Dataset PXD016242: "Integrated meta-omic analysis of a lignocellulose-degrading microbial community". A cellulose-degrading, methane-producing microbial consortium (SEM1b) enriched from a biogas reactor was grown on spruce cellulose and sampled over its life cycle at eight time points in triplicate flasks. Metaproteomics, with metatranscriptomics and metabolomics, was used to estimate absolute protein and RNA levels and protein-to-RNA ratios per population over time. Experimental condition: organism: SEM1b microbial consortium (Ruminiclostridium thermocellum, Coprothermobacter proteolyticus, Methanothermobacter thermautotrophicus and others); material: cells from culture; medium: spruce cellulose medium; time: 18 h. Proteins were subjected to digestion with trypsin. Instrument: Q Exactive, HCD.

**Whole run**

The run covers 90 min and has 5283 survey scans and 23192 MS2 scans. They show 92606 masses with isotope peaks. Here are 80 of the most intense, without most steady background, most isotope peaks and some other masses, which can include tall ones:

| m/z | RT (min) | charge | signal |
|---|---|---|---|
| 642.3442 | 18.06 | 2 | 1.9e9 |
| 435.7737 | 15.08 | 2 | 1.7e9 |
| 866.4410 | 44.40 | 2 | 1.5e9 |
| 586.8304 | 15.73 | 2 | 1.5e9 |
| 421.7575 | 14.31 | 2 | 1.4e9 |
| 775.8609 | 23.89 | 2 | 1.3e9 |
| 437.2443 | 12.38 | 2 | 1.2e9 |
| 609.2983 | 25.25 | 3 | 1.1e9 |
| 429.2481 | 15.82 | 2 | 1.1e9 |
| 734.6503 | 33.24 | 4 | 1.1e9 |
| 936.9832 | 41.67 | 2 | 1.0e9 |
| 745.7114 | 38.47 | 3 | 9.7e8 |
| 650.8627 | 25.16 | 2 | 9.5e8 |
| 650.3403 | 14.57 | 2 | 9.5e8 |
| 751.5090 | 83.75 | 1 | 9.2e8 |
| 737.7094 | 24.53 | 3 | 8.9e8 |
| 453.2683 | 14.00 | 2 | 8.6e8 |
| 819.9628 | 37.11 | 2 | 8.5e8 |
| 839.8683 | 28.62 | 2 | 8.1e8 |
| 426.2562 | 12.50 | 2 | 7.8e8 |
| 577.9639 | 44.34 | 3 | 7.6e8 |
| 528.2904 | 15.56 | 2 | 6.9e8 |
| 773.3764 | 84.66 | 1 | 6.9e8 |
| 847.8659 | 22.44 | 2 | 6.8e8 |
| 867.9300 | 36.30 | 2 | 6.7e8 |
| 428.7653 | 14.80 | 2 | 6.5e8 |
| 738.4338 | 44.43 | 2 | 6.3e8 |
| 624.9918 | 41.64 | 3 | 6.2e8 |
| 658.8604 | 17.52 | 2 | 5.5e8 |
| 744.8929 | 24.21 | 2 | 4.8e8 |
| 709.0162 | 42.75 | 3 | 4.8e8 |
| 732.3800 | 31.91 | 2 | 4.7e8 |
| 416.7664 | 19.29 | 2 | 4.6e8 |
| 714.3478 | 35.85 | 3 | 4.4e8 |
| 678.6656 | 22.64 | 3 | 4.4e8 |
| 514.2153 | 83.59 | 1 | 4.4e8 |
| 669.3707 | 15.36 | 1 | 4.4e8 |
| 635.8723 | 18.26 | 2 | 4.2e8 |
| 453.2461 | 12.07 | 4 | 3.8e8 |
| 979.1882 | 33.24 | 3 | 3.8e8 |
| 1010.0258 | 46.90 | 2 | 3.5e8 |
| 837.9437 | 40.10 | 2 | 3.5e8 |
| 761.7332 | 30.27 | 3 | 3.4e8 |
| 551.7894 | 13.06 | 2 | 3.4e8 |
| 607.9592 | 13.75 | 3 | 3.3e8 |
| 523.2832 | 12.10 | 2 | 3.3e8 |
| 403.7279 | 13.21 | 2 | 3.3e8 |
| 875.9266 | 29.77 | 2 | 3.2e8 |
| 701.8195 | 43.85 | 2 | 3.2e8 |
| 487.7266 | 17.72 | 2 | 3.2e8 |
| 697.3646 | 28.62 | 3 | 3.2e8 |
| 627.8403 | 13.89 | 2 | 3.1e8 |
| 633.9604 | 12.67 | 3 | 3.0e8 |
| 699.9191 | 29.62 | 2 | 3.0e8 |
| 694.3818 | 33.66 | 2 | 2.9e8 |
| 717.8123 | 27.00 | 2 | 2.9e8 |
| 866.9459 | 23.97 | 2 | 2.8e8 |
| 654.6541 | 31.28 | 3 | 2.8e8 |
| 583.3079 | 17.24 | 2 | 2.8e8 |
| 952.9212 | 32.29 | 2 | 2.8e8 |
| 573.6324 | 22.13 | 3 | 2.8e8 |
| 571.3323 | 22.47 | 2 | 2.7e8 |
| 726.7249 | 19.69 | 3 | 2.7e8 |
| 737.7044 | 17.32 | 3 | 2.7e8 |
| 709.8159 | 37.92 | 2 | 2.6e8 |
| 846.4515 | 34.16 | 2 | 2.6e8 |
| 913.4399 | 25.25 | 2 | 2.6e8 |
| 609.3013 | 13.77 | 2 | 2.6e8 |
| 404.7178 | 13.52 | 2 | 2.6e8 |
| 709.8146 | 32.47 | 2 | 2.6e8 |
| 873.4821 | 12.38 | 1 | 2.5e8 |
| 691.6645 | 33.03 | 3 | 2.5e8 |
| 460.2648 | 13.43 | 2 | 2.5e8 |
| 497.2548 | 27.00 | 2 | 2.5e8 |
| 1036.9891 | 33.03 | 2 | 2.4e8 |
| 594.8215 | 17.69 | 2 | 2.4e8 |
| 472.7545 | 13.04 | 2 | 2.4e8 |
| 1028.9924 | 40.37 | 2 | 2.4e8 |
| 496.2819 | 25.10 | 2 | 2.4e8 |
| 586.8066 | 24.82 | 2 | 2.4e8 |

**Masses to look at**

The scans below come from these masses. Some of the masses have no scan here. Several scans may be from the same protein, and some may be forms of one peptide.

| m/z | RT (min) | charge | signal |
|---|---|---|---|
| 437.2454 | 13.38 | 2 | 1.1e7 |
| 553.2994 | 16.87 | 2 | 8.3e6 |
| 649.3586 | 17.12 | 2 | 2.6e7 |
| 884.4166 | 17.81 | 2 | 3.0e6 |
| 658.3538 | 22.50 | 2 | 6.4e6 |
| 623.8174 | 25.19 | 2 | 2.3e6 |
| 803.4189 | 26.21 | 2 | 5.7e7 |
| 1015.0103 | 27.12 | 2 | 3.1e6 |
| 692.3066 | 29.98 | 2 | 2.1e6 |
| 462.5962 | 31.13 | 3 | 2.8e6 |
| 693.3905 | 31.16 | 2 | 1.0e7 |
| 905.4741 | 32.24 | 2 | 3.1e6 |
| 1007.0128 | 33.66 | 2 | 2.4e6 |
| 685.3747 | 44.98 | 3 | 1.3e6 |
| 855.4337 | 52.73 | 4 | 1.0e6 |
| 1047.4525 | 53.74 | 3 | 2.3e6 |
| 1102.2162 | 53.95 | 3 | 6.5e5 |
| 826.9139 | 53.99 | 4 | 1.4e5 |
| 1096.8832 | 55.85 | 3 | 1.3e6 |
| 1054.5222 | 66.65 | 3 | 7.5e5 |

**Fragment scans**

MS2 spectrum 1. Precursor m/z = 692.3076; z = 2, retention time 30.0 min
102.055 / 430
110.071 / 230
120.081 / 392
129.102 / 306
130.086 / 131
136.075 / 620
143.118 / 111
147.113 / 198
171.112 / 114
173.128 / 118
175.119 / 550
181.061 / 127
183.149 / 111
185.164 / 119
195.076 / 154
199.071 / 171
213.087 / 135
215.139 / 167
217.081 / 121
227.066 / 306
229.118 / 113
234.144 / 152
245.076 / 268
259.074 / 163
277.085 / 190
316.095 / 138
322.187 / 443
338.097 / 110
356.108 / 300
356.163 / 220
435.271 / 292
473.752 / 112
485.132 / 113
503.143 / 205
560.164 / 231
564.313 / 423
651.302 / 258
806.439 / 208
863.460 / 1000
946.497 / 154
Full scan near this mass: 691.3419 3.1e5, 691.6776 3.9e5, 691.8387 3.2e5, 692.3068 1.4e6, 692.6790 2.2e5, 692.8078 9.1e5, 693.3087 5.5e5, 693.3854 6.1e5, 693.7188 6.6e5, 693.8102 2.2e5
Top hit: EDEM[Oxidation]GLEEIFR, very high, 99%
Labelled peaks:
| m/z | ion |
|---|---|
| 102.055 | a1 |
| 120.081 | imm. F |
| 143.118 | int(GL-CO) |
| 171.112 | int(GL) |
| 175.119 | y1 |
| 217.081 | a2 |
| 227.066 | b2-H2O |
| 245.076 | b2 |
| 259.074 | int(EM[Oxidation]-H2O) |
| 277.085 | int(EM[Oxidation]) |
| 322.187 | y2 |
| 356.108 | b3-H2O |
| 435.271 | y3 |
| 503.143 | b4-H2O |
| 560.164 | b5-H2O |
| 564.313 | y4 |
| 806.439 | y6 |
| 863.460 | y7 |
| 946.497 | y8-CH4SO |

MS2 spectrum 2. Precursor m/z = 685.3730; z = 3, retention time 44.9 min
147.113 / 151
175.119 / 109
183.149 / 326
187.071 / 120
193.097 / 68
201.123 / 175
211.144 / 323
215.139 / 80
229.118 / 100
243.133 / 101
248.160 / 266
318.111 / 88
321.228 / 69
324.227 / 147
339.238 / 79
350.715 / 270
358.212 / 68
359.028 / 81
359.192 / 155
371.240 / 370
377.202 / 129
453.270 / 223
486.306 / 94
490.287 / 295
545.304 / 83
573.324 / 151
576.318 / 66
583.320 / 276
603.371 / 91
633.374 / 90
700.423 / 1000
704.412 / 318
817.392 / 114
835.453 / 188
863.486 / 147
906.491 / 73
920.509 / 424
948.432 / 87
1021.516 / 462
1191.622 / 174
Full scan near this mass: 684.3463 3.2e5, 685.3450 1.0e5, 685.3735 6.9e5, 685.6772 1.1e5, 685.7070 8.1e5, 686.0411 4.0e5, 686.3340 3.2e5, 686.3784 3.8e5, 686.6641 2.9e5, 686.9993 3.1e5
Top hit: KPIFFAMADLGYPILETK, very high, 99%
Labelled peaks:
| m/z | ion |
|---|---|
| 147.113 | y1 |
| 183.149 | int(PI-CO) |
| 187.071 | int(AD) |
| 201.123 | int(DL-CO) |
| 211.144 | int(PI) |
| 215.139 | int(LE-CO) |
| 229.118 | int(DL) |
| 243.133 | int(LE) |
| 248.160 | y2 |
| 318.111 | int(MAD) |
| 321.228 | b3-H2O |
| 324.227 | int(PIL) |
| 339.238 | b3 |
| 350.715 | y6++ |
| 358.212 | int(PIF) |
| 359.192 | y3-H2O |
| 377.202 | y3 |
| 453.270 | int(PILE) |
| 486.306 | b4 |
| 490.287 | y4 |
| 576.318 | int(PIFFA) |
| 603.371 | y5 |
| 633.374 | b5 |
| 700.423 | y6 |
| 704.412 | b6 |
| 835.453 | b7 |
| 863.486 | y7 |
| 906.491 | b8 |
| 920.509 | y8 |
| 1021.516 | b9 |
| 1191.622 | b11 |

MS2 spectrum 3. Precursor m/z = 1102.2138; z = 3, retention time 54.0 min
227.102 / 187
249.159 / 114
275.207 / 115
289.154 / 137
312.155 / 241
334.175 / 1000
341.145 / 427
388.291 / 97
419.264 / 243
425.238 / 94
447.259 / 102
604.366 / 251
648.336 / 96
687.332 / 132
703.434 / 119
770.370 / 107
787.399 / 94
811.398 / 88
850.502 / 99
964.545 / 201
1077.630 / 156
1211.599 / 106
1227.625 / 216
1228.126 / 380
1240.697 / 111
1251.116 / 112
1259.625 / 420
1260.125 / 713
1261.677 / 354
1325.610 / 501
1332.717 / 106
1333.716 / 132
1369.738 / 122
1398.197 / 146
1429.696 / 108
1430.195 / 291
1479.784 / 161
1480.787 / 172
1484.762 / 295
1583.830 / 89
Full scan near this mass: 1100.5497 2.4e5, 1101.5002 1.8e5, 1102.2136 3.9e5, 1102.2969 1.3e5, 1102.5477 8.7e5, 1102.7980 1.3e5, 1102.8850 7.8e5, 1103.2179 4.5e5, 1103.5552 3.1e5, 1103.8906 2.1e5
Top hit: IGYLPENPPLYTDM[Oxidation]TVDEYLNFVSELKK, very high, 99%
Labelled peaks:
| m/z | ion |
|---|---|
| 227.102 | int(PE) |
| 275.207 | y2 |
| 334.175 | b3 |
| 341.145 | int(PEN) |
| 388.291 | y3 |
| 419.264 | a4 |
| 447.259 | b4 |
| 604.366 | y5 |
| 648.336 | int(PENPPL) |
| 687.332 | int(PPLYTD) |
| 703.434 | y6 |
| 770.370 | b7-NH3 |
| 787.399 | b7 |
| 850.502 | y7 |
| 964.545 | y8 |
| 1077.630 | y9 |
| 1227.625 | y21-CH4SO++ |
| 1228.126 | y21-CH4SO++ 13C |
| 1240.697 | y10 |
| 1251.116 | y21-NH3++ |
| 1259.625 | y21++ |
| 1260.125 | y21++ 13C |
| 1369.738 | y11 |
| 1429.696 | y24++ |
| 1430.195 | y24++ 13C |
| 1484.762 | y12 |
| 1583.830 | y13 |

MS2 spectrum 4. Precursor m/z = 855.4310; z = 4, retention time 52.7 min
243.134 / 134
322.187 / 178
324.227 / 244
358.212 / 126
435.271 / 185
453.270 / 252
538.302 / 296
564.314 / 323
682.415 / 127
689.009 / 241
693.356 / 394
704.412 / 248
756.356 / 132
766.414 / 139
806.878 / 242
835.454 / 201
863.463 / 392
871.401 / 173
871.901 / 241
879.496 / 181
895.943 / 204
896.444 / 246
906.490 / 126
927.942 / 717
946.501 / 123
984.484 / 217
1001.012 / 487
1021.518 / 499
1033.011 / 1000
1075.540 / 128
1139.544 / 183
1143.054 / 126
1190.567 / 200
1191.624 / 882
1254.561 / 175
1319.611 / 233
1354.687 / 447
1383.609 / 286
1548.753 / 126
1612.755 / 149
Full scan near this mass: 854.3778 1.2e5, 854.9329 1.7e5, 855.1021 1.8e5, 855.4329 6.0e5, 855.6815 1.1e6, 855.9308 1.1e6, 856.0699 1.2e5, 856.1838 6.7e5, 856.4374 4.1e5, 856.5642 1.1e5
Relative to scan 1, this peptide measures about 2035.09 Da heavier. The peaks in common include that scan's y2, y3, y4 and y7.
Top hit: KPIFFAMADLGYPILETKEDEM[Oxidation]GLEEIFR, very high, 99%
Labelled peaks:
| m/z | ion |
|---|---|
| 243.134 | int(LE) |
| 322.187 | y2 |
| 324.227 | int(PIL) |
| 358.212 | int(PIF) |
| 435.271 | y3 |
| 453.270 | int(PILE) |
| 564.314 | y4 |
| 682.415 | int(PILETK) |
| 689.009 | y17+++ |
| 693.356 | y5 |
| 704.412 | b6 |
| 756.356 | y12++ |
| 806.878 | y13++ |
| 835.454 | b7 |
| 863.463 | y7 |
| 871.401 | y14++ |
| 871.901 | y14++ 13C |
| 895.943 | y15-CH4SO++ |
| 896.444 | y15-CH4SO++ 13C |
| 906.490 | b8 |
| 927.942 | y15++ |
| 946.501 | y8-CH4SO |
| 984.484 | y16++ |
| 1001.012 | y17-CH4SO++ |
| 1021.518 | b9 |
| 1033.011 | y17++ |
| 1075.540 | y9-CH4SO |
| 1139.544 | y9 |
| 1143.054 | y19++ |
| 1190.567 | y10-CH4SO |
| 1191.624 | b11 |
| 1254.561 | y10 |
| 1319.611 | y11-CH4SO |
| 1354.687 | b12 |
| 1383.609 | y11 |
| 1548.753 | y13-CH4SO |
| 1612.755 | y13 |

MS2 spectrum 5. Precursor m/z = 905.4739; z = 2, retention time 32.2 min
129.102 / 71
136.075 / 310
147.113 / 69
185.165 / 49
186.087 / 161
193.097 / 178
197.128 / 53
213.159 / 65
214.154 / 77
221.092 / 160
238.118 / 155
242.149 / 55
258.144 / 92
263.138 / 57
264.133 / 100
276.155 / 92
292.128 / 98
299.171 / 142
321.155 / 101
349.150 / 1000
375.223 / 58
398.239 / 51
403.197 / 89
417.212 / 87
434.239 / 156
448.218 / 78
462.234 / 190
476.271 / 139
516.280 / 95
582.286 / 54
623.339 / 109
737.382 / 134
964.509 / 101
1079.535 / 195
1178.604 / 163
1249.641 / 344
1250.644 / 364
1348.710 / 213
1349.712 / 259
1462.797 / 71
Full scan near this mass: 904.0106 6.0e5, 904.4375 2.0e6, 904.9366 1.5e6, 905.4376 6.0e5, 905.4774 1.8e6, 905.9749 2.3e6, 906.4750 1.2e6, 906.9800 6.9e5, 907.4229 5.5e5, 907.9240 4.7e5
Top hit: YGQIVAVDNLNFTVEK, very high, 99%
Labelled peaks:
| m/z | ion |
|---|---|
| 129.102 | y1-H2O |
| 136.075 | imm. Y |
| 147.113 | y1 |
| 185.165 | int(IV-CO) |
| 186.087 | int(GQ) |
| 193.097 | a2 |
| 213.159 | int(IV) |
| 214.154 | int(QI-CO) |
| 221.092 | b2 |
| 242.149 | int(QI) |
| 258.144 | y2-H2O |
| 276.155 | y2 |
| 299.171 | int(GQI) |
| 321.155 | a3 |
| 349.150 | b3 |
| 375.223 | y3 |
| 398.239 | int(GQIV) |
| 434.239 | a4 |
| 462.234 | b4 |
| 476.271 | y4 |
| 623.339 | y5 |
| 737.382 | y6 |
| 964.509 | y8 |
| 1079.535 | y9 |
| 1178.604 | y10 |
| 1249.641 | y11 |
| 1250.644 | y11 13C |
| 1348.710 | y12 |
| 1349.712 | y12 13C |

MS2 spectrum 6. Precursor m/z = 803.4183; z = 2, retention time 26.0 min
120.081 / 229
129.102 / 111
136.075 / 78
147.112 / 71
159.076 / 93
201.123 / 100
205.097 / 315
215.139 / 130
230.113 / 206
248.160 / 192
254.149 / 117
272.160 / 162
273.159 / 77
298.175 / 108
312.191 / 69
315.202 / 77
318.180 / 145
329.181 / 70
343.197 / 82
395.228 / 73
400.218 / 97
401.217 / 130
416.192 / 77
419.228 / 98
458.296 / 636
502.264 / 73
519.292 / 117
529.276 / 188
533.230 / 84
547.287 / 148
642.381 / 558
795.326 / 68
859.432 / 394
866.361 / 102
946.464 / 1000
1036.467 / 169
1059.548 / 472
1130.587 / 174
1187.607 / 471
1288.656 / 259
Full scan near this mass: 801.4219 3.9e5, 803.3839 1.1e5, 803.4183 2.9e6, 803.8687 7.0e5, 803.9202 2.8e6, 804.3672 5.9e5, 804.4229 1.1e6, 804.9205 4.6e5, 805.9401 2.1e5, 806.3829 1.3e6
Top hit: unknown

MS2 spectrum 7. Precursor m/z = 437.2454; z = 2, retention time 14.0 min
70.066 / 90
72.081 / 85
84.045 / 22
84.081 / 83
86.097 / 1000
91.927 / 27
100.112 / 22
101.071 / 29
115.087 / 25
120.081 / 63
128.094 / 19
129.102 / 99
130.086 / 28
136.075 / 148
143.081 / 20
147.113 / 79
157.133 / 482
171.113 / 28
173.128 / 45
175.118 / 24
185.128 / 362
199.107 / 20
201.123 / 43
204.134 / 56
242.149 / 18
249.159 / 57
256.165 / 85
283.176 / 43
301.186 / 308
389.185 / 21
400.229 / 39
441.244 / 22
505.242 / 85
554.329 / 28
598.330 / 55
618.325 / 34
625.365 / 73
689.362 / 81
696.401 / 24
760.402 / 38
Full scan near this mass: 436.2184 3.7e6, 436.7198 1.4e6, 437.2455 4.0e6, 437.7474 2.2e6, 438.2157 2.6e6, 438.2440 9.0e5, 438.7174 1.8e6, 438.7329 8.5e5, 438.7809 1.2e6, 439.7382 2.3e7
Top hit: LAAERGEK, low, 55%
Labelled peaks:
| m/z | ion |
|---|---|
| 84.045 | imm. E-H2O |
| 84.081 | imm. K-NH3 |
| 86.097 | imm. L/I |
| 115.087 | int(AA-CO) |
| 129.102 | y1-H2O |
| 130.086 | y1-NH3 |
| 143.081 | int(AA) |
| 147.113 | y1 |
| 157.133 | a2 |
| 185.128 | b2 |
| 256.165 | b3 |
| 598.330 | b6 |
| 618.325 | y5 |
| 689.362 | y6 |
| 760.402 | y7 |

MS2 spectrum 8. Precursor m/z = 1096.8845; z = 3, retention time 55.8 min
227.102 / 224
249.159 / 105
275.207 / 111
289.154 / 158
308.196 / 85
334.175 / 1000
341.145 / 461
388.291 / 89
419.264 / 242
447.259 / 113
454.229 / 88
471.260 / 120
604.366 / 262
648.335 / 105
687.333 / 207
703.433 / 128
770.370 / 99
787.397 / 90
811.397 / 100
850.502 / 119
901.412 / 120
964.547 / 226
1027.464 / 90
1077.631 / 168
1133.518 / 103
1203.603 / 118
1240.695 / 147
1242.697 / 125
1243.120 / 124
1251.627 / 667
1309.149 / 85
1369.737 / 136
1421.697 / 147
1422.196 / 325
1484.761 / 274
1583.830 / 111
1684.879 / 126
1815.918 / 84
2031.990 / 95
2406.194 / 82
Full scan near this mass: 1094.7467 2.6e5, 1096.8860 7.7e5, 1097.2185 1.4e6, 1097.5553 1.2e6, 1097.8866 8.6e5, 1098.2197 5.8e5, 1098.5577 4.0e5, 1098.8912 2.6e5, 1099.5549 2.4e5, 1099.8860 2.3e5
Compared with scan 3, the neutral mass is about 15.99 Da lighter. Shared peaks include that scan's y6, y7, y8, y9, y10, y11, y12 and y13. Shifted by that mass, divided by the ion's charge: that scan's y21++ to 1251.627, y24++ to 1421.697.
Top hit: IGYLPENPPLYTDMTVDEYLNFVSELKK, very high, 99%
Labelled peaks:
| m/z | ion |
|---|---|
| 227.102 | int(PE) |
| 275.207 | y2 |
| 308.196 | int(PPL) |
| 334.175 | b3 |
| 341.145 | int(PEN) |
| 388.291 | y3 |
| 419.264 | a4 |
| 447.259 | b4 |
| 454.229 | int(LPEN) |
| 471.260 | int(PPLY) |
| 604.366 | y5 |
| 648.335 | int(PENPPL) |
| 687.333 | int(PPLYTD) |
| 703.433 | y6 |
| 770.370 | b7-NH3 |
| 787.397 | b7 |
| 850.502 | y7 |
| 964.547 | y8 |
| 1077.631 | y9 |
| 1240.695 | y10 |
| 1243.120 | y21-NH3++ |
| 1251.627 | y21++ |
| 1369.737 | y11 |
| 1421.697 | y24++ |
| 1422.196 | y24++ 13C |
| 1484.761 | y12 |
| 1583.830 | y13 |
| 1684.879 | y14 |
| 1815.918 | y15 |
| 2031.990 | y17 |

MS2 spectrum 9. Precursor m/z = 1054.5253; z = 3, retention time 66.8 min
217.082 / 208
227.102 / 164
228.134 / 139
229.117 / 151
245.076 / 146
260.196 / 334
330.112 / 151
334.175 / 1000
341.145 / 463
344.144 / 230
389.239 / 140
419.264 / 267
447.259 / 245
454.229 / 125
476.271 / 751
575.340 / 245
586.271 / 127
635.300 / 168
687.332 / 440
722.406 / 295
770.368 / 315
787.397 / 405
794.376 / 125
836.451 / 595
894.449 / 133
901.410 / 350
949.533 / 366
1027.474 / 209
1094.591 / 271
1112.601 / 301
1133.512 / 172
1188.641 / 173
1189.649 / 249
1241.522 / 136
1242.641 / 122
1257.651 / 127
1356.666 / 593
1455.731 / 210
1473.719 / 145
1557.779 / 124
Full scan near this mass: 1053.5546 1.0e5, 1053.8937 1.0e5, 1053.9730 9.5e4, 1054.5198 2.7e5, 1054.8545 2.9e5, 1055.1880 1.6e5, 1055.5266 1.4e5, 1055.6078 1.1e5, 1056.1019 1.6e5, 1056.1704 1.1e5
Top hit: IGYLPENPPLYTDMTVDEYLNFVSELK as its M+1 isotope, very high, 99%
Labelled peaks:
| m/z | ion |
|---|---|
| 217.082 | int(TD) |
| 227.102 | int(PE) |
| 228.134 | int(LN) |
| 245.076 | int(DE) |
| 260.196 | y2 |
| 334.175 | b3 |
| 341.145 | int(PEN) |
| 344.144 | int(VDE) |
| 389.239 | y3 |
| 419.264 | a4 |
| 447.259 | b4 |
| 454.229 | int(LPEN) |
| 476.271 | y4 |
| 575.340 | y5 |
| 687.332 | int(PPLYTD) |
| 722.406 | y6 |
| 770.368 | b7-NH3 |
| 787.397 | b7 |
| 836.451 | y7 |
| 949.533 | y8 |
| 1094.591 | b10 |
| 1112.601 | y9 |
| 1257.651 | b11 |
| 1356.666 | y11 |
| 1455.731 | y12 |
| 1473.719 | b13 |

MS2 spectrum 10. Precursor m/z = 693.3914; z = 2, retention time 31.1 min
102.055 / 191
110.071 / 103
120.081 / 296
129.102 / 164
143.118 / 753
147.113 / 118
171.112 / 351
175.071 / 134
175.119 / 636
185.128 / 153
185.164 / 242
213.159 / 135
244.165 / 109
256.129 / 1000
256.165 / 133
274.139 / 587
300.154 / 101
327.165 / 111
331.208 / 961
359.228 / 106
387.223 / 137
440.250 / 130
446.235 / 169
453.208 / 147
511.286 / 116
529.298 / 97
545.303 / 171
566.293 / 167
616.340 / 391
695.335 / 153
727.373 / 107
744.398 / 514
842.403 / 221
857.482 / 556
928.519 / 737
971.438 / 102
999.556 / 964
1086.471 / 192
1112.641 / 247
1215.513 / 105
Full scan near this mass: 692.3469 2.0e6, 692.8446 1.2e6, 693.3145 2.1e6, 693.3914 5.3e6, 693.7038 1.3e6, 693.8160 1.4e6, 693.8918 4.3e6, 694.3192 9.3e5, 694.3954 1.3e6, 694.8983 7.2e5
Top hit: SSVIAALQAVDGVR, very high, 99%
Labelled peaks:
| m/z | ion |
|---|---|
| 175.071 | b2 |
| 175.119 | y1 |
| 185.128 | int(IA) |
| 185.164 | int(VI-CO) |
| 213.159 | int(VI) |
| 256.129 | b3-H2O |
| 256.165 | int(IAA) |
| 274.139 | b3 |
| 331.208 | y3 |
| 359.228 | a4 |
| 387.223 | b4 |
| 440.250 | b5-H2O |
| 446.235 | y4 |
| 511.286 | b6-H2O |
| 529.298 | b6 |
| 545.303 | y5 |
| 616.340 | y6 |
| 727.373 | y7-NH3 |
| 744.398 | y7 |
| 857.482 | y8 |
| 928.519 | y9 |
| 999.556 | y10 |
| 1112.641 | y11 |
Probably mixed in: GLEDEFELYDR, 2+, precursor 693.31. Ions: b2 171.112, b3 300.154, y3 453.208, y4 566.293, y5 695.335, y6 842.403, y7 971.438, y8 1086.471, y9 1215.513

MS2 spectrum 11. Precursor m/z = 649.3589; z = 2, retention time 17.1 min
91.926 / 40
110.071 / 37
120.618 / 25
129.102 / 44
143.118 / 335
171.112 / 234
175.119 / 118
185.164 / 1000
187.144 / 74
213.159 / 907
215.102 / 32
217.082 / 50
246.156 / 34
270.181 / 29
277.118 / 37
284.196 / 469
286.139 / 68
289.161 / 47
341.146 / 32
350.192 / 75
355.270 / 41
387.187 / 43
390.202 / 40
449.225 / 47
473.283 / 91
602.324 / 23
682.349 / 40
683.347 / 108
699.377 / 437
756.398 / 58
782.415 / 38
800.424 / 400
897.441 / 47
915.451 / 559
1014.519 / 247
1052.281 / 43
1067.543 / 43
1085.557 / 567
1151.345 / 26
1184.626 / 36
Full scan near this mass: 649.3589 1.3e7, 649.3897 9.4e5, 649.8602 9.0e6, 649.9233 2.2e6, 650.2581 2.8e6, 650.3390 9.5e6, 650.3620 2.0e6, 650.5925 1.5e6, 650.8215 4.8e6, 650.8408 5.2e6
Top hit: IVAVDTPENLAR, very high, 99%
Labelled peaks:
| m/z | ion |
|---|---|
| 143.118 | int(VA-CO) |
| 171.112 | int(VA) |
| 175.119 | y1 |
| 185.164 | a2 |
| 213.159 | b2 |
| 215.102 | int(VD) |
| 217.082 | int(DT) |
| 246.156 | y2 |
| 270.181 | int(VAV) |
| 284.196 | b3 |
| 286.139 | int(AVD) |
| 341.146 | int(PEN) |
| 350.192 | y6++ |
| 387.187 | int(AVDT) |
| 449.225 | y8-H2O++ |
| 473.283 | y4 |
| 602.324 | y5 |
| 682.349 | y6-NH3 |
| 699.377 | y6 |
| 782.415 | y7-H2O |
| 800.424 | y7 |
| 897.441 | y8-H2O |
| 915.451 | y8 |
| 1014.519 | y9 |
| 1067.543 | y10-H2O |
| 1085.557 | y10 |
| 1184.626 | y11 |

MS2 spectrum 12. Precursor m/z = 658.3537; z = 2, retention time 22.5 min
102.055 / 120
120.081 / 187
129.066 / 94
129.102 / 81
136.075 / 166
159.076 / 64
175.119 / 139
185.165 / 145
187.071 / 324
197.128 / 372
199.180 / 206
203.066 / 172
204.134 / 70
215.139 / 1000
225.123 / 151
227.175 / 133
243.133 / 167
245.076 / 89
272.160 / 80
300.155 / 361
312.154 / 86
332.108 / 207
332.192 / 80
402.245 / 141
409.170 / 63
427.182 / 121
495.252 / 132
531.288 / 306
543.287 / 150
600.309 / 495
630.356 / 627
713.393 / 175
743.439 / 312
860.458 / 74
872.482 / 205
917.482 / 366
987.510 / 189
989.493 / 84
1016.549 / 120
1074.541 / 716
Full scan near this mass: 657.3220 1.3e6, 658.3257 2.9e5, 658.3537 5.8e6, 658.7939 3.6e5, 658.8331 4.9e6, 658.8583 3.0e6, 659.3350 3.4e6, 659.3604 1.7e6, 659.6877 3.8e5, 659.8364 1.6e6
Top hit: GEIVGFLGPNGAGK, very high, 99%
Labelled peaks:
| m/z | ion |
|---|---|
| 102.055 | imm. E |
| 120.081 | imm. F |
| 129.102 | y1-H2O |
| 159.076 | a2 |
| 187.071 | b2 |
| 204.134 | y2 |
| 272.160 | a3 |
| 300.155 | b3 |
| 332.192 | y4 |
| 543.287 | y6 |
| 600.309 | y7 |
| 713.393 | y8 |
| 860.458 | y9 |
| 917.482 | y10 |
| 1016.549 | y11 |
Probably mixed in: EISDEIVENIR, 2+, precursor 658.84. Ions: y1 175.119, b2 243.133, y3 402.245, y4 531.288, y5 630.356, y6 743.439, y7 872.482, y8 987.510, y9 1074.541

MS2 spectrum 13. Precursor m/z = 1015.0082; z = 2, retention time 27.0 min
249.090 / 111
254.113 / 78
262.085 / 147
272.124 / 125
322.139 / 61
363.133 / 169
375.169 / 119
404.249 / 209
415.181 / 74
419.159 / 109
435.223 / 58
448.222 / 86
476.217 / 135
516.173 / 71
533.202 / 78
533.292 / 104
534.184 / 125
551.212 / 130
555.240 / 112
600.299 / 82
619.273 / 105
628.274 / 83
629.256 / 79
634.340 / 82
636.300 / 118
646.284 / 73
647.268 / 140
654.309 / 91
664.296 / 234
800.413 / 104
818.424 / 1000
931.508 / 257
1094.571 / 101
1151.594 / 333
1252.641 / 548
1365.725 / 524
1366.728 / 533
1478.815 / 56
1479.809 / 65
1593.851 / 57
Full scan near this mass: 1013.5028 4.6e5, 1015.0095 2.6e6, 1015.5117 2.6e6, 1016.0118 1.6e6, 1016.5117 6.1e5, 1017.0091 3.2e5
Top hit: STTM[Oxidation]NIITGYLPSTEGTVK, very high, 99%
Labelled peaks:
| m/z | ion |
|---|---|
| 249.090 | int(TM[Oxidation]) |
| 262.085 | int(M[Oxidation]N) |
| 272.124 | b3-H2O |
| 322.139 | int(TGY) |
| 363.133 | int(TM[Oxidation]N) |
| 375.169 | int(M[Oxidation]NI) |
| 404.249 | y4 |
| 415.181 | int(PSTE) |
| 419.159 | b4-H2O |
| 435.223 | int(ITGY) |
| 476.217 | int(TM[Oxidation]NI) |
| 533.202 | b5-H2O |
| 533.292 | y5 |
| 534.184 | b5-NH3 |
| 551.212 | b5 |
| 600.299 | b6-CH4SO |
| 634.340 | y6 |
| 636.300 | a6 |
| 646.284 | b6-H2O |
| 647.268 | b6-NH3 |
| 664.296 | b6 |
| 800.413 | y8-H2O |
| 818.424 | y8 |
| 931.508 | y9 |
| 1094.571 | y10 |
| 1151.594 | y11 |
| 1252.641 | y12 |
| 1365.725 | y13 |
| 1366.728 | y13 13C |
| 1478.815 | y14 |
| 1479.809 | y14 13C |

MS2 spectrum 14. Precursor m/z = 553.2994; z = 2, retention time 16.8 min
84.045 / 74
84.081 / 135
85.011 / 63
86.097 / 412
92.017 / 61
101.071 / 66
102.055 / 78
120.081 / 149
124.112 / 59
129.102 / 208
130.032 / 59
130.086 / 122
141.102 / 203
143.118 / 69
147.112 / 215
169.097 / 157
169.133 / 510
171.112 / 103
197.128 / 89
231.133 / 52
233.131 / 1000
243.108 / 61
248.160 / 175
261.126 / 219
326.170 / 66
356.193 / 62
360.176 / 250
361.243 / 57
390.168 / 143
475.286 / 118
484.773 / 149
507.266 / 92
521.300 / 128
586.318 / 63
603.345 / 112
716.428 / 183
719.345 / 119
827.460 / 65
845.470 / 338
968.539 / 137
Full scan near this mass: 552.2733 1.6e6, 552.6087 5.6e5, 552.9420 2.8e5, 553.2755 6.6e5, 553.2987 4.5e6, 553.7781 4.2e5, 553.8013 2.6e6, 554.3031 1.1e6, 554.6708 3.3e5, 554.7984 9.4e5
Top hit: M[Oxidation]IEIQNLTK, very high, 99%
Labelled peaks:
| m/z | ion |
|---|---|
| 84.045 | imm. E-H2O |
| 84.081 | imm. K-NH3 |
| 86.097 | imm. L/I |
| 101.071 | imm. Q |
| 102.055 | imm. E |
| 129.102 | y1-H2O |
| 130.086 | y1-NH3 |
| 147.112 | y1 |
| 197.128 | b2-CH4SO |
| 231.133 | y2-NH3 |
| 233.131 | a2 |
| 243.108 | int(QN) |
| 248.160 | y2 |
| 261.126 | b2 |
| 326.170 | b3-CH4SO |
| 356.193 | int(IQN) |
| 361.243 | y3 |
| 390.168 | b3 |
| 475.286 | y4 |
| 521.300 | precursor-CH4SO++ |
| 586.318 | y5-NH3 |
| 603.345 | y5 |
| 716.428 | y6 |
| 827.460 | y7-H2O |
| 845.470 | y7 |

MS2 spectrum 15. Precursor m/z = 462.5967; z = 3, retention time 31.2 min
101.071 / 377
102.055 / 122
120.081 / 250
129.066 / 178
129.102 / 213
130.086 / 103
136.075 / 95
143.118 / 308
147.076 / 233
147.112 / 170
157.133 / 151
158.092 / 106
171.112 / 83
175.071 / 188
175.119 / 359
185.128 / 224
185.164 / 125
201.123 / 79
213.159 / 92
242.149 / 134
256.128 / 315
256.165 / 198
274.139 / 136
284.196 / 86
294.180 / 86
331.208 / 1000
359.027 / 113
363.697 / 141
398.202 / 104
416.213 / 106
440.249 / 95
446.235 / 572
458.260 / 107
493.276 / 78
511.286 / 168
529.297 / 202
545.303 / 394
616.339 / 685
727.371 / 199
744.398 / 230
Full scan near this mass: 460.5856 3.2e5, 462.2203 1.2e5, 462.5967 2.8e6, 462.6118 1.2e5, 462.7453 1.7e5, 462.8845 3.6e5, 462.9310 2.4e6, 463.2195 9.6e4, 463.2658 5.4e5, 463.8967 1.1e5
Same neutral mass as scan 10, at another charge and at about the same time. Shared peaks include scan 10's b3, b6, y1, y3, y4, y5, y6 and y7.
Top hit: SSVIAALQAVDGVR, very high, 99%
Labelled peaks:
| m/z | ion |
|---|---|
| 101.071 | imm. Q |
| 143.118 | int(AV-CO) |
| 147.076 | a2 |
| 157.133 | int(IA-CO) |
| 158.092 | y1-NH3 |
| 171.112 | int(AV) |
| 175.071 | b2 |
| 175.119 | y1 |
| 185.128 | int(IA) |
| 185.164 | int(VI-CO) |
| 213.159 | int(VI) |
| 242.149 | int(LQ) |
| 256.128 | b3-H2O |
| 256.165 | int(IAA) |
| 274.139 | b3 |
| 284.196 | int(VIA) |
| 331.208 | y3 |
| 363.697 | y7-H2O++ |
| 440.249 | b5-H2O |
| 446.235 | y4 |
| 458.260 | b5 |
| 511.286 | b6-H2O |
| 529.297 | b6 |
| 545.303 | y5 |
| 616.339 | y6 |
| 727.371 | y7-NH3 |
| 744.398 | y7 |

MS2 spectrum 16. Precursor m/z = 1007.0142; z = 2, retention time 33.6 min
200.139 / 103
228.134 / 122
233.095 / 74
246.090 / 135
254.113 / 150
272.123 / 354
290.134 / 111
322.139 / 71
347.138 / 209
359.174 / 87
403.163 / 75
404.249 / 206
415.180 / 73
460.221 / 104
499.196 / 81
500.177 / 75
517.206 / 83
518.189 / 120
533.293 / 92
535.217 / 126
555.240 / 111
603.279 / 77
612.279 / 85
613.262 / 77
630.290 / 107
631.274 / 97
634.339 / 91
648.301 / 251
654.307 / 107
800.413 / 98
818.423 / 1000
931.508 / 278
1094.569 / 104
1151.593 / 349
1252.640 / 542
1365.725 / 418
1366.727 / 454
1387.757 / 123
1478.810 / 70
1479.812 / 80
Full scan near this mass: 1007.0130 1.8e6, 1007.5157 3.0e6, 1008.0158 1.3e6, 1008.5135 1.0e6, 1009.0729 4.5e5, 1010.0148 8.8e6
Relative to scan 13, the neutral mass is about 15.99 Da lighter. The peaks in common include scan 13's y6, y8, y9, y10, y11, y12, y13 and y14. Shifted by that mass: that scan's b5 to 535.217, b6 to 648.301.
Top hit: STTMNIITGYLPSTEGTVK, very high, 99%
Labelled peaks:
| m/z | ion |
|---|---|
| 200.139 | int(NI-CO) |
| 228.134 | int(NI) |
| 233.095 | int(TM) |
| 246.090 | int(MN) |
| 272.123 | b3-H2O |
| 290.134 | b3 |
| 322.139 | int(TGY) |
| 347.138 | int(TMN) |
| 359.174 | int(MNI) |
| 403.163 | b4-H2O |
| 404.249 | y4 |
| 415.180 | int(PSTE) |
| 460.221 | int(TMNI) |
| 517.206 | b5-H2O |
| 518.189 | b5-NH3 |
| 533.293 | y5 |
| 535.217 | b5 |
| 630.290 | b6-H2O |
| 631.274 | b6-NH3 |
| 634.339 | y6 |
| 648.301 | b6 |
| 800.413 | y8-H2O |
| 818.423 | y8 |
| 931.508 | y9 |
| 1094.569 | y10 |
| 1151.593 | y11 |
| 1252.640 | y12 |
| 1365.725 | y13 |
| 1366.727 | y13 13C |
| 1478.810 | y14 |
| 1479.812 | y14 13C |

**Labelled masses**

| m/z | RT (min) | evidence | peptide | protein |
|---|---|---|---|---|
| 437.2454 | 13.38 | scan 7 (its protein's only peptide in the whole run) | LAAERGEK (uncertain) | Conserved protein (O26838), if the peptide is right (rests on one peptide) |
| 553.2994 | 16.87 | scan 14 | M[Oxidation]IEIQNLTK | ABC transporter related protein (A3DIX6) |
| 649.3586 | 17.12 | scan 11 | IVAVDTPENLAR | ABC transporter related protein (A3DIX6) |
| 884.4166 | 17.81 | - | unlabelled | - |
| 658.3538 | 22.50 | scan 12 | GEIVGFLGPNGAGK | ABC transporter related protein (A3DIX6) |
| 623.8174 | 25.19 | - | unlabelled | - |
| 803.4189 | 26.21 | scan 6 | unlabelled | - |
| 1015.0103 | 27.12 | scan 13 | STTM[Oxidation]NIITGYLPSTEGTVK | ABC transporter related protein (A3DIX6) |
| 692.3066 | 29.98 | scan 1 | EDEM[Oxidation]GLEEIFR | ABC transporter related protein (A3DIX6) |
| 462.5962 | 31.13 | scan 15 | SSVIAALQAVDGVR | ABC transporter related protein (A3DIX6) |
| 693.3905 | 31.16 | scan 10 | SSVIAALQAVDGVR | ABC transporter related protein (A3DIX6) |
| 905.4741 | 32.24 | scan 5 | YGQIVAVDNLNFTVEK | ABC transporter related protein (A3DIX6) |
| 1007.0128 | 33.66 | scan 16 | STTMNIITGYLPSTEGTVK | ABC transporter related protein (A3DIX6) |
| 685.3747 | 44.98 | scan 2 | KPIFFAMADLGYPILETK | ABC transporter related protein (A3DIX6) |
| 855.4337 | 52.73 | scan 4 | KPIFFAMADLGYPILETKEDEM[Oxidation]GLEEIFR | ABC transporter related protein (A3DIX6) |
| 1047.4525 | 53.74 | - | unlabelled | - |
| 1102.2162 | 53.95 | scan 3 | IGYLPENPPLYTDM[Oxidation]TVDEYLNFVSELKK | ABC transporter related protein (A3DIX6) |
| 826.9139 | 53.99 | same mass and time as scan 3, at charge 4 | IGYLPENPPLYTDM[Oxidation]TVDEYLNFVSELKK | ABC transporter related protein (A3DIX6) |
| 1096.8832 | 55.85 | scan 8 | IGYLPENPPLYTDMTVDEYLNFVSELKK | ABC transporter related protein (A3DIX6) |
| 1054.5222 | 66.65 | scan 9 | IGYLPENPPLYTDMTVDEYLNFVSELK as its M+1 isotope | ABC transporter related protein (A3DIX6) |

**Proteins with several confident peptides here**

- Scans 1, 2, 3, 4, 5, 8, 9, 10, 11, 12, 13, 14, 15 and 16: 11 peptides of ABC transporter related protein (Cthe_2706, A3DIX6, Acetivibrio thermocellus). These scans cover residues 1-9, 11-59, 76-103, 209-220, 237-250 and 277-305 of its 369 residues.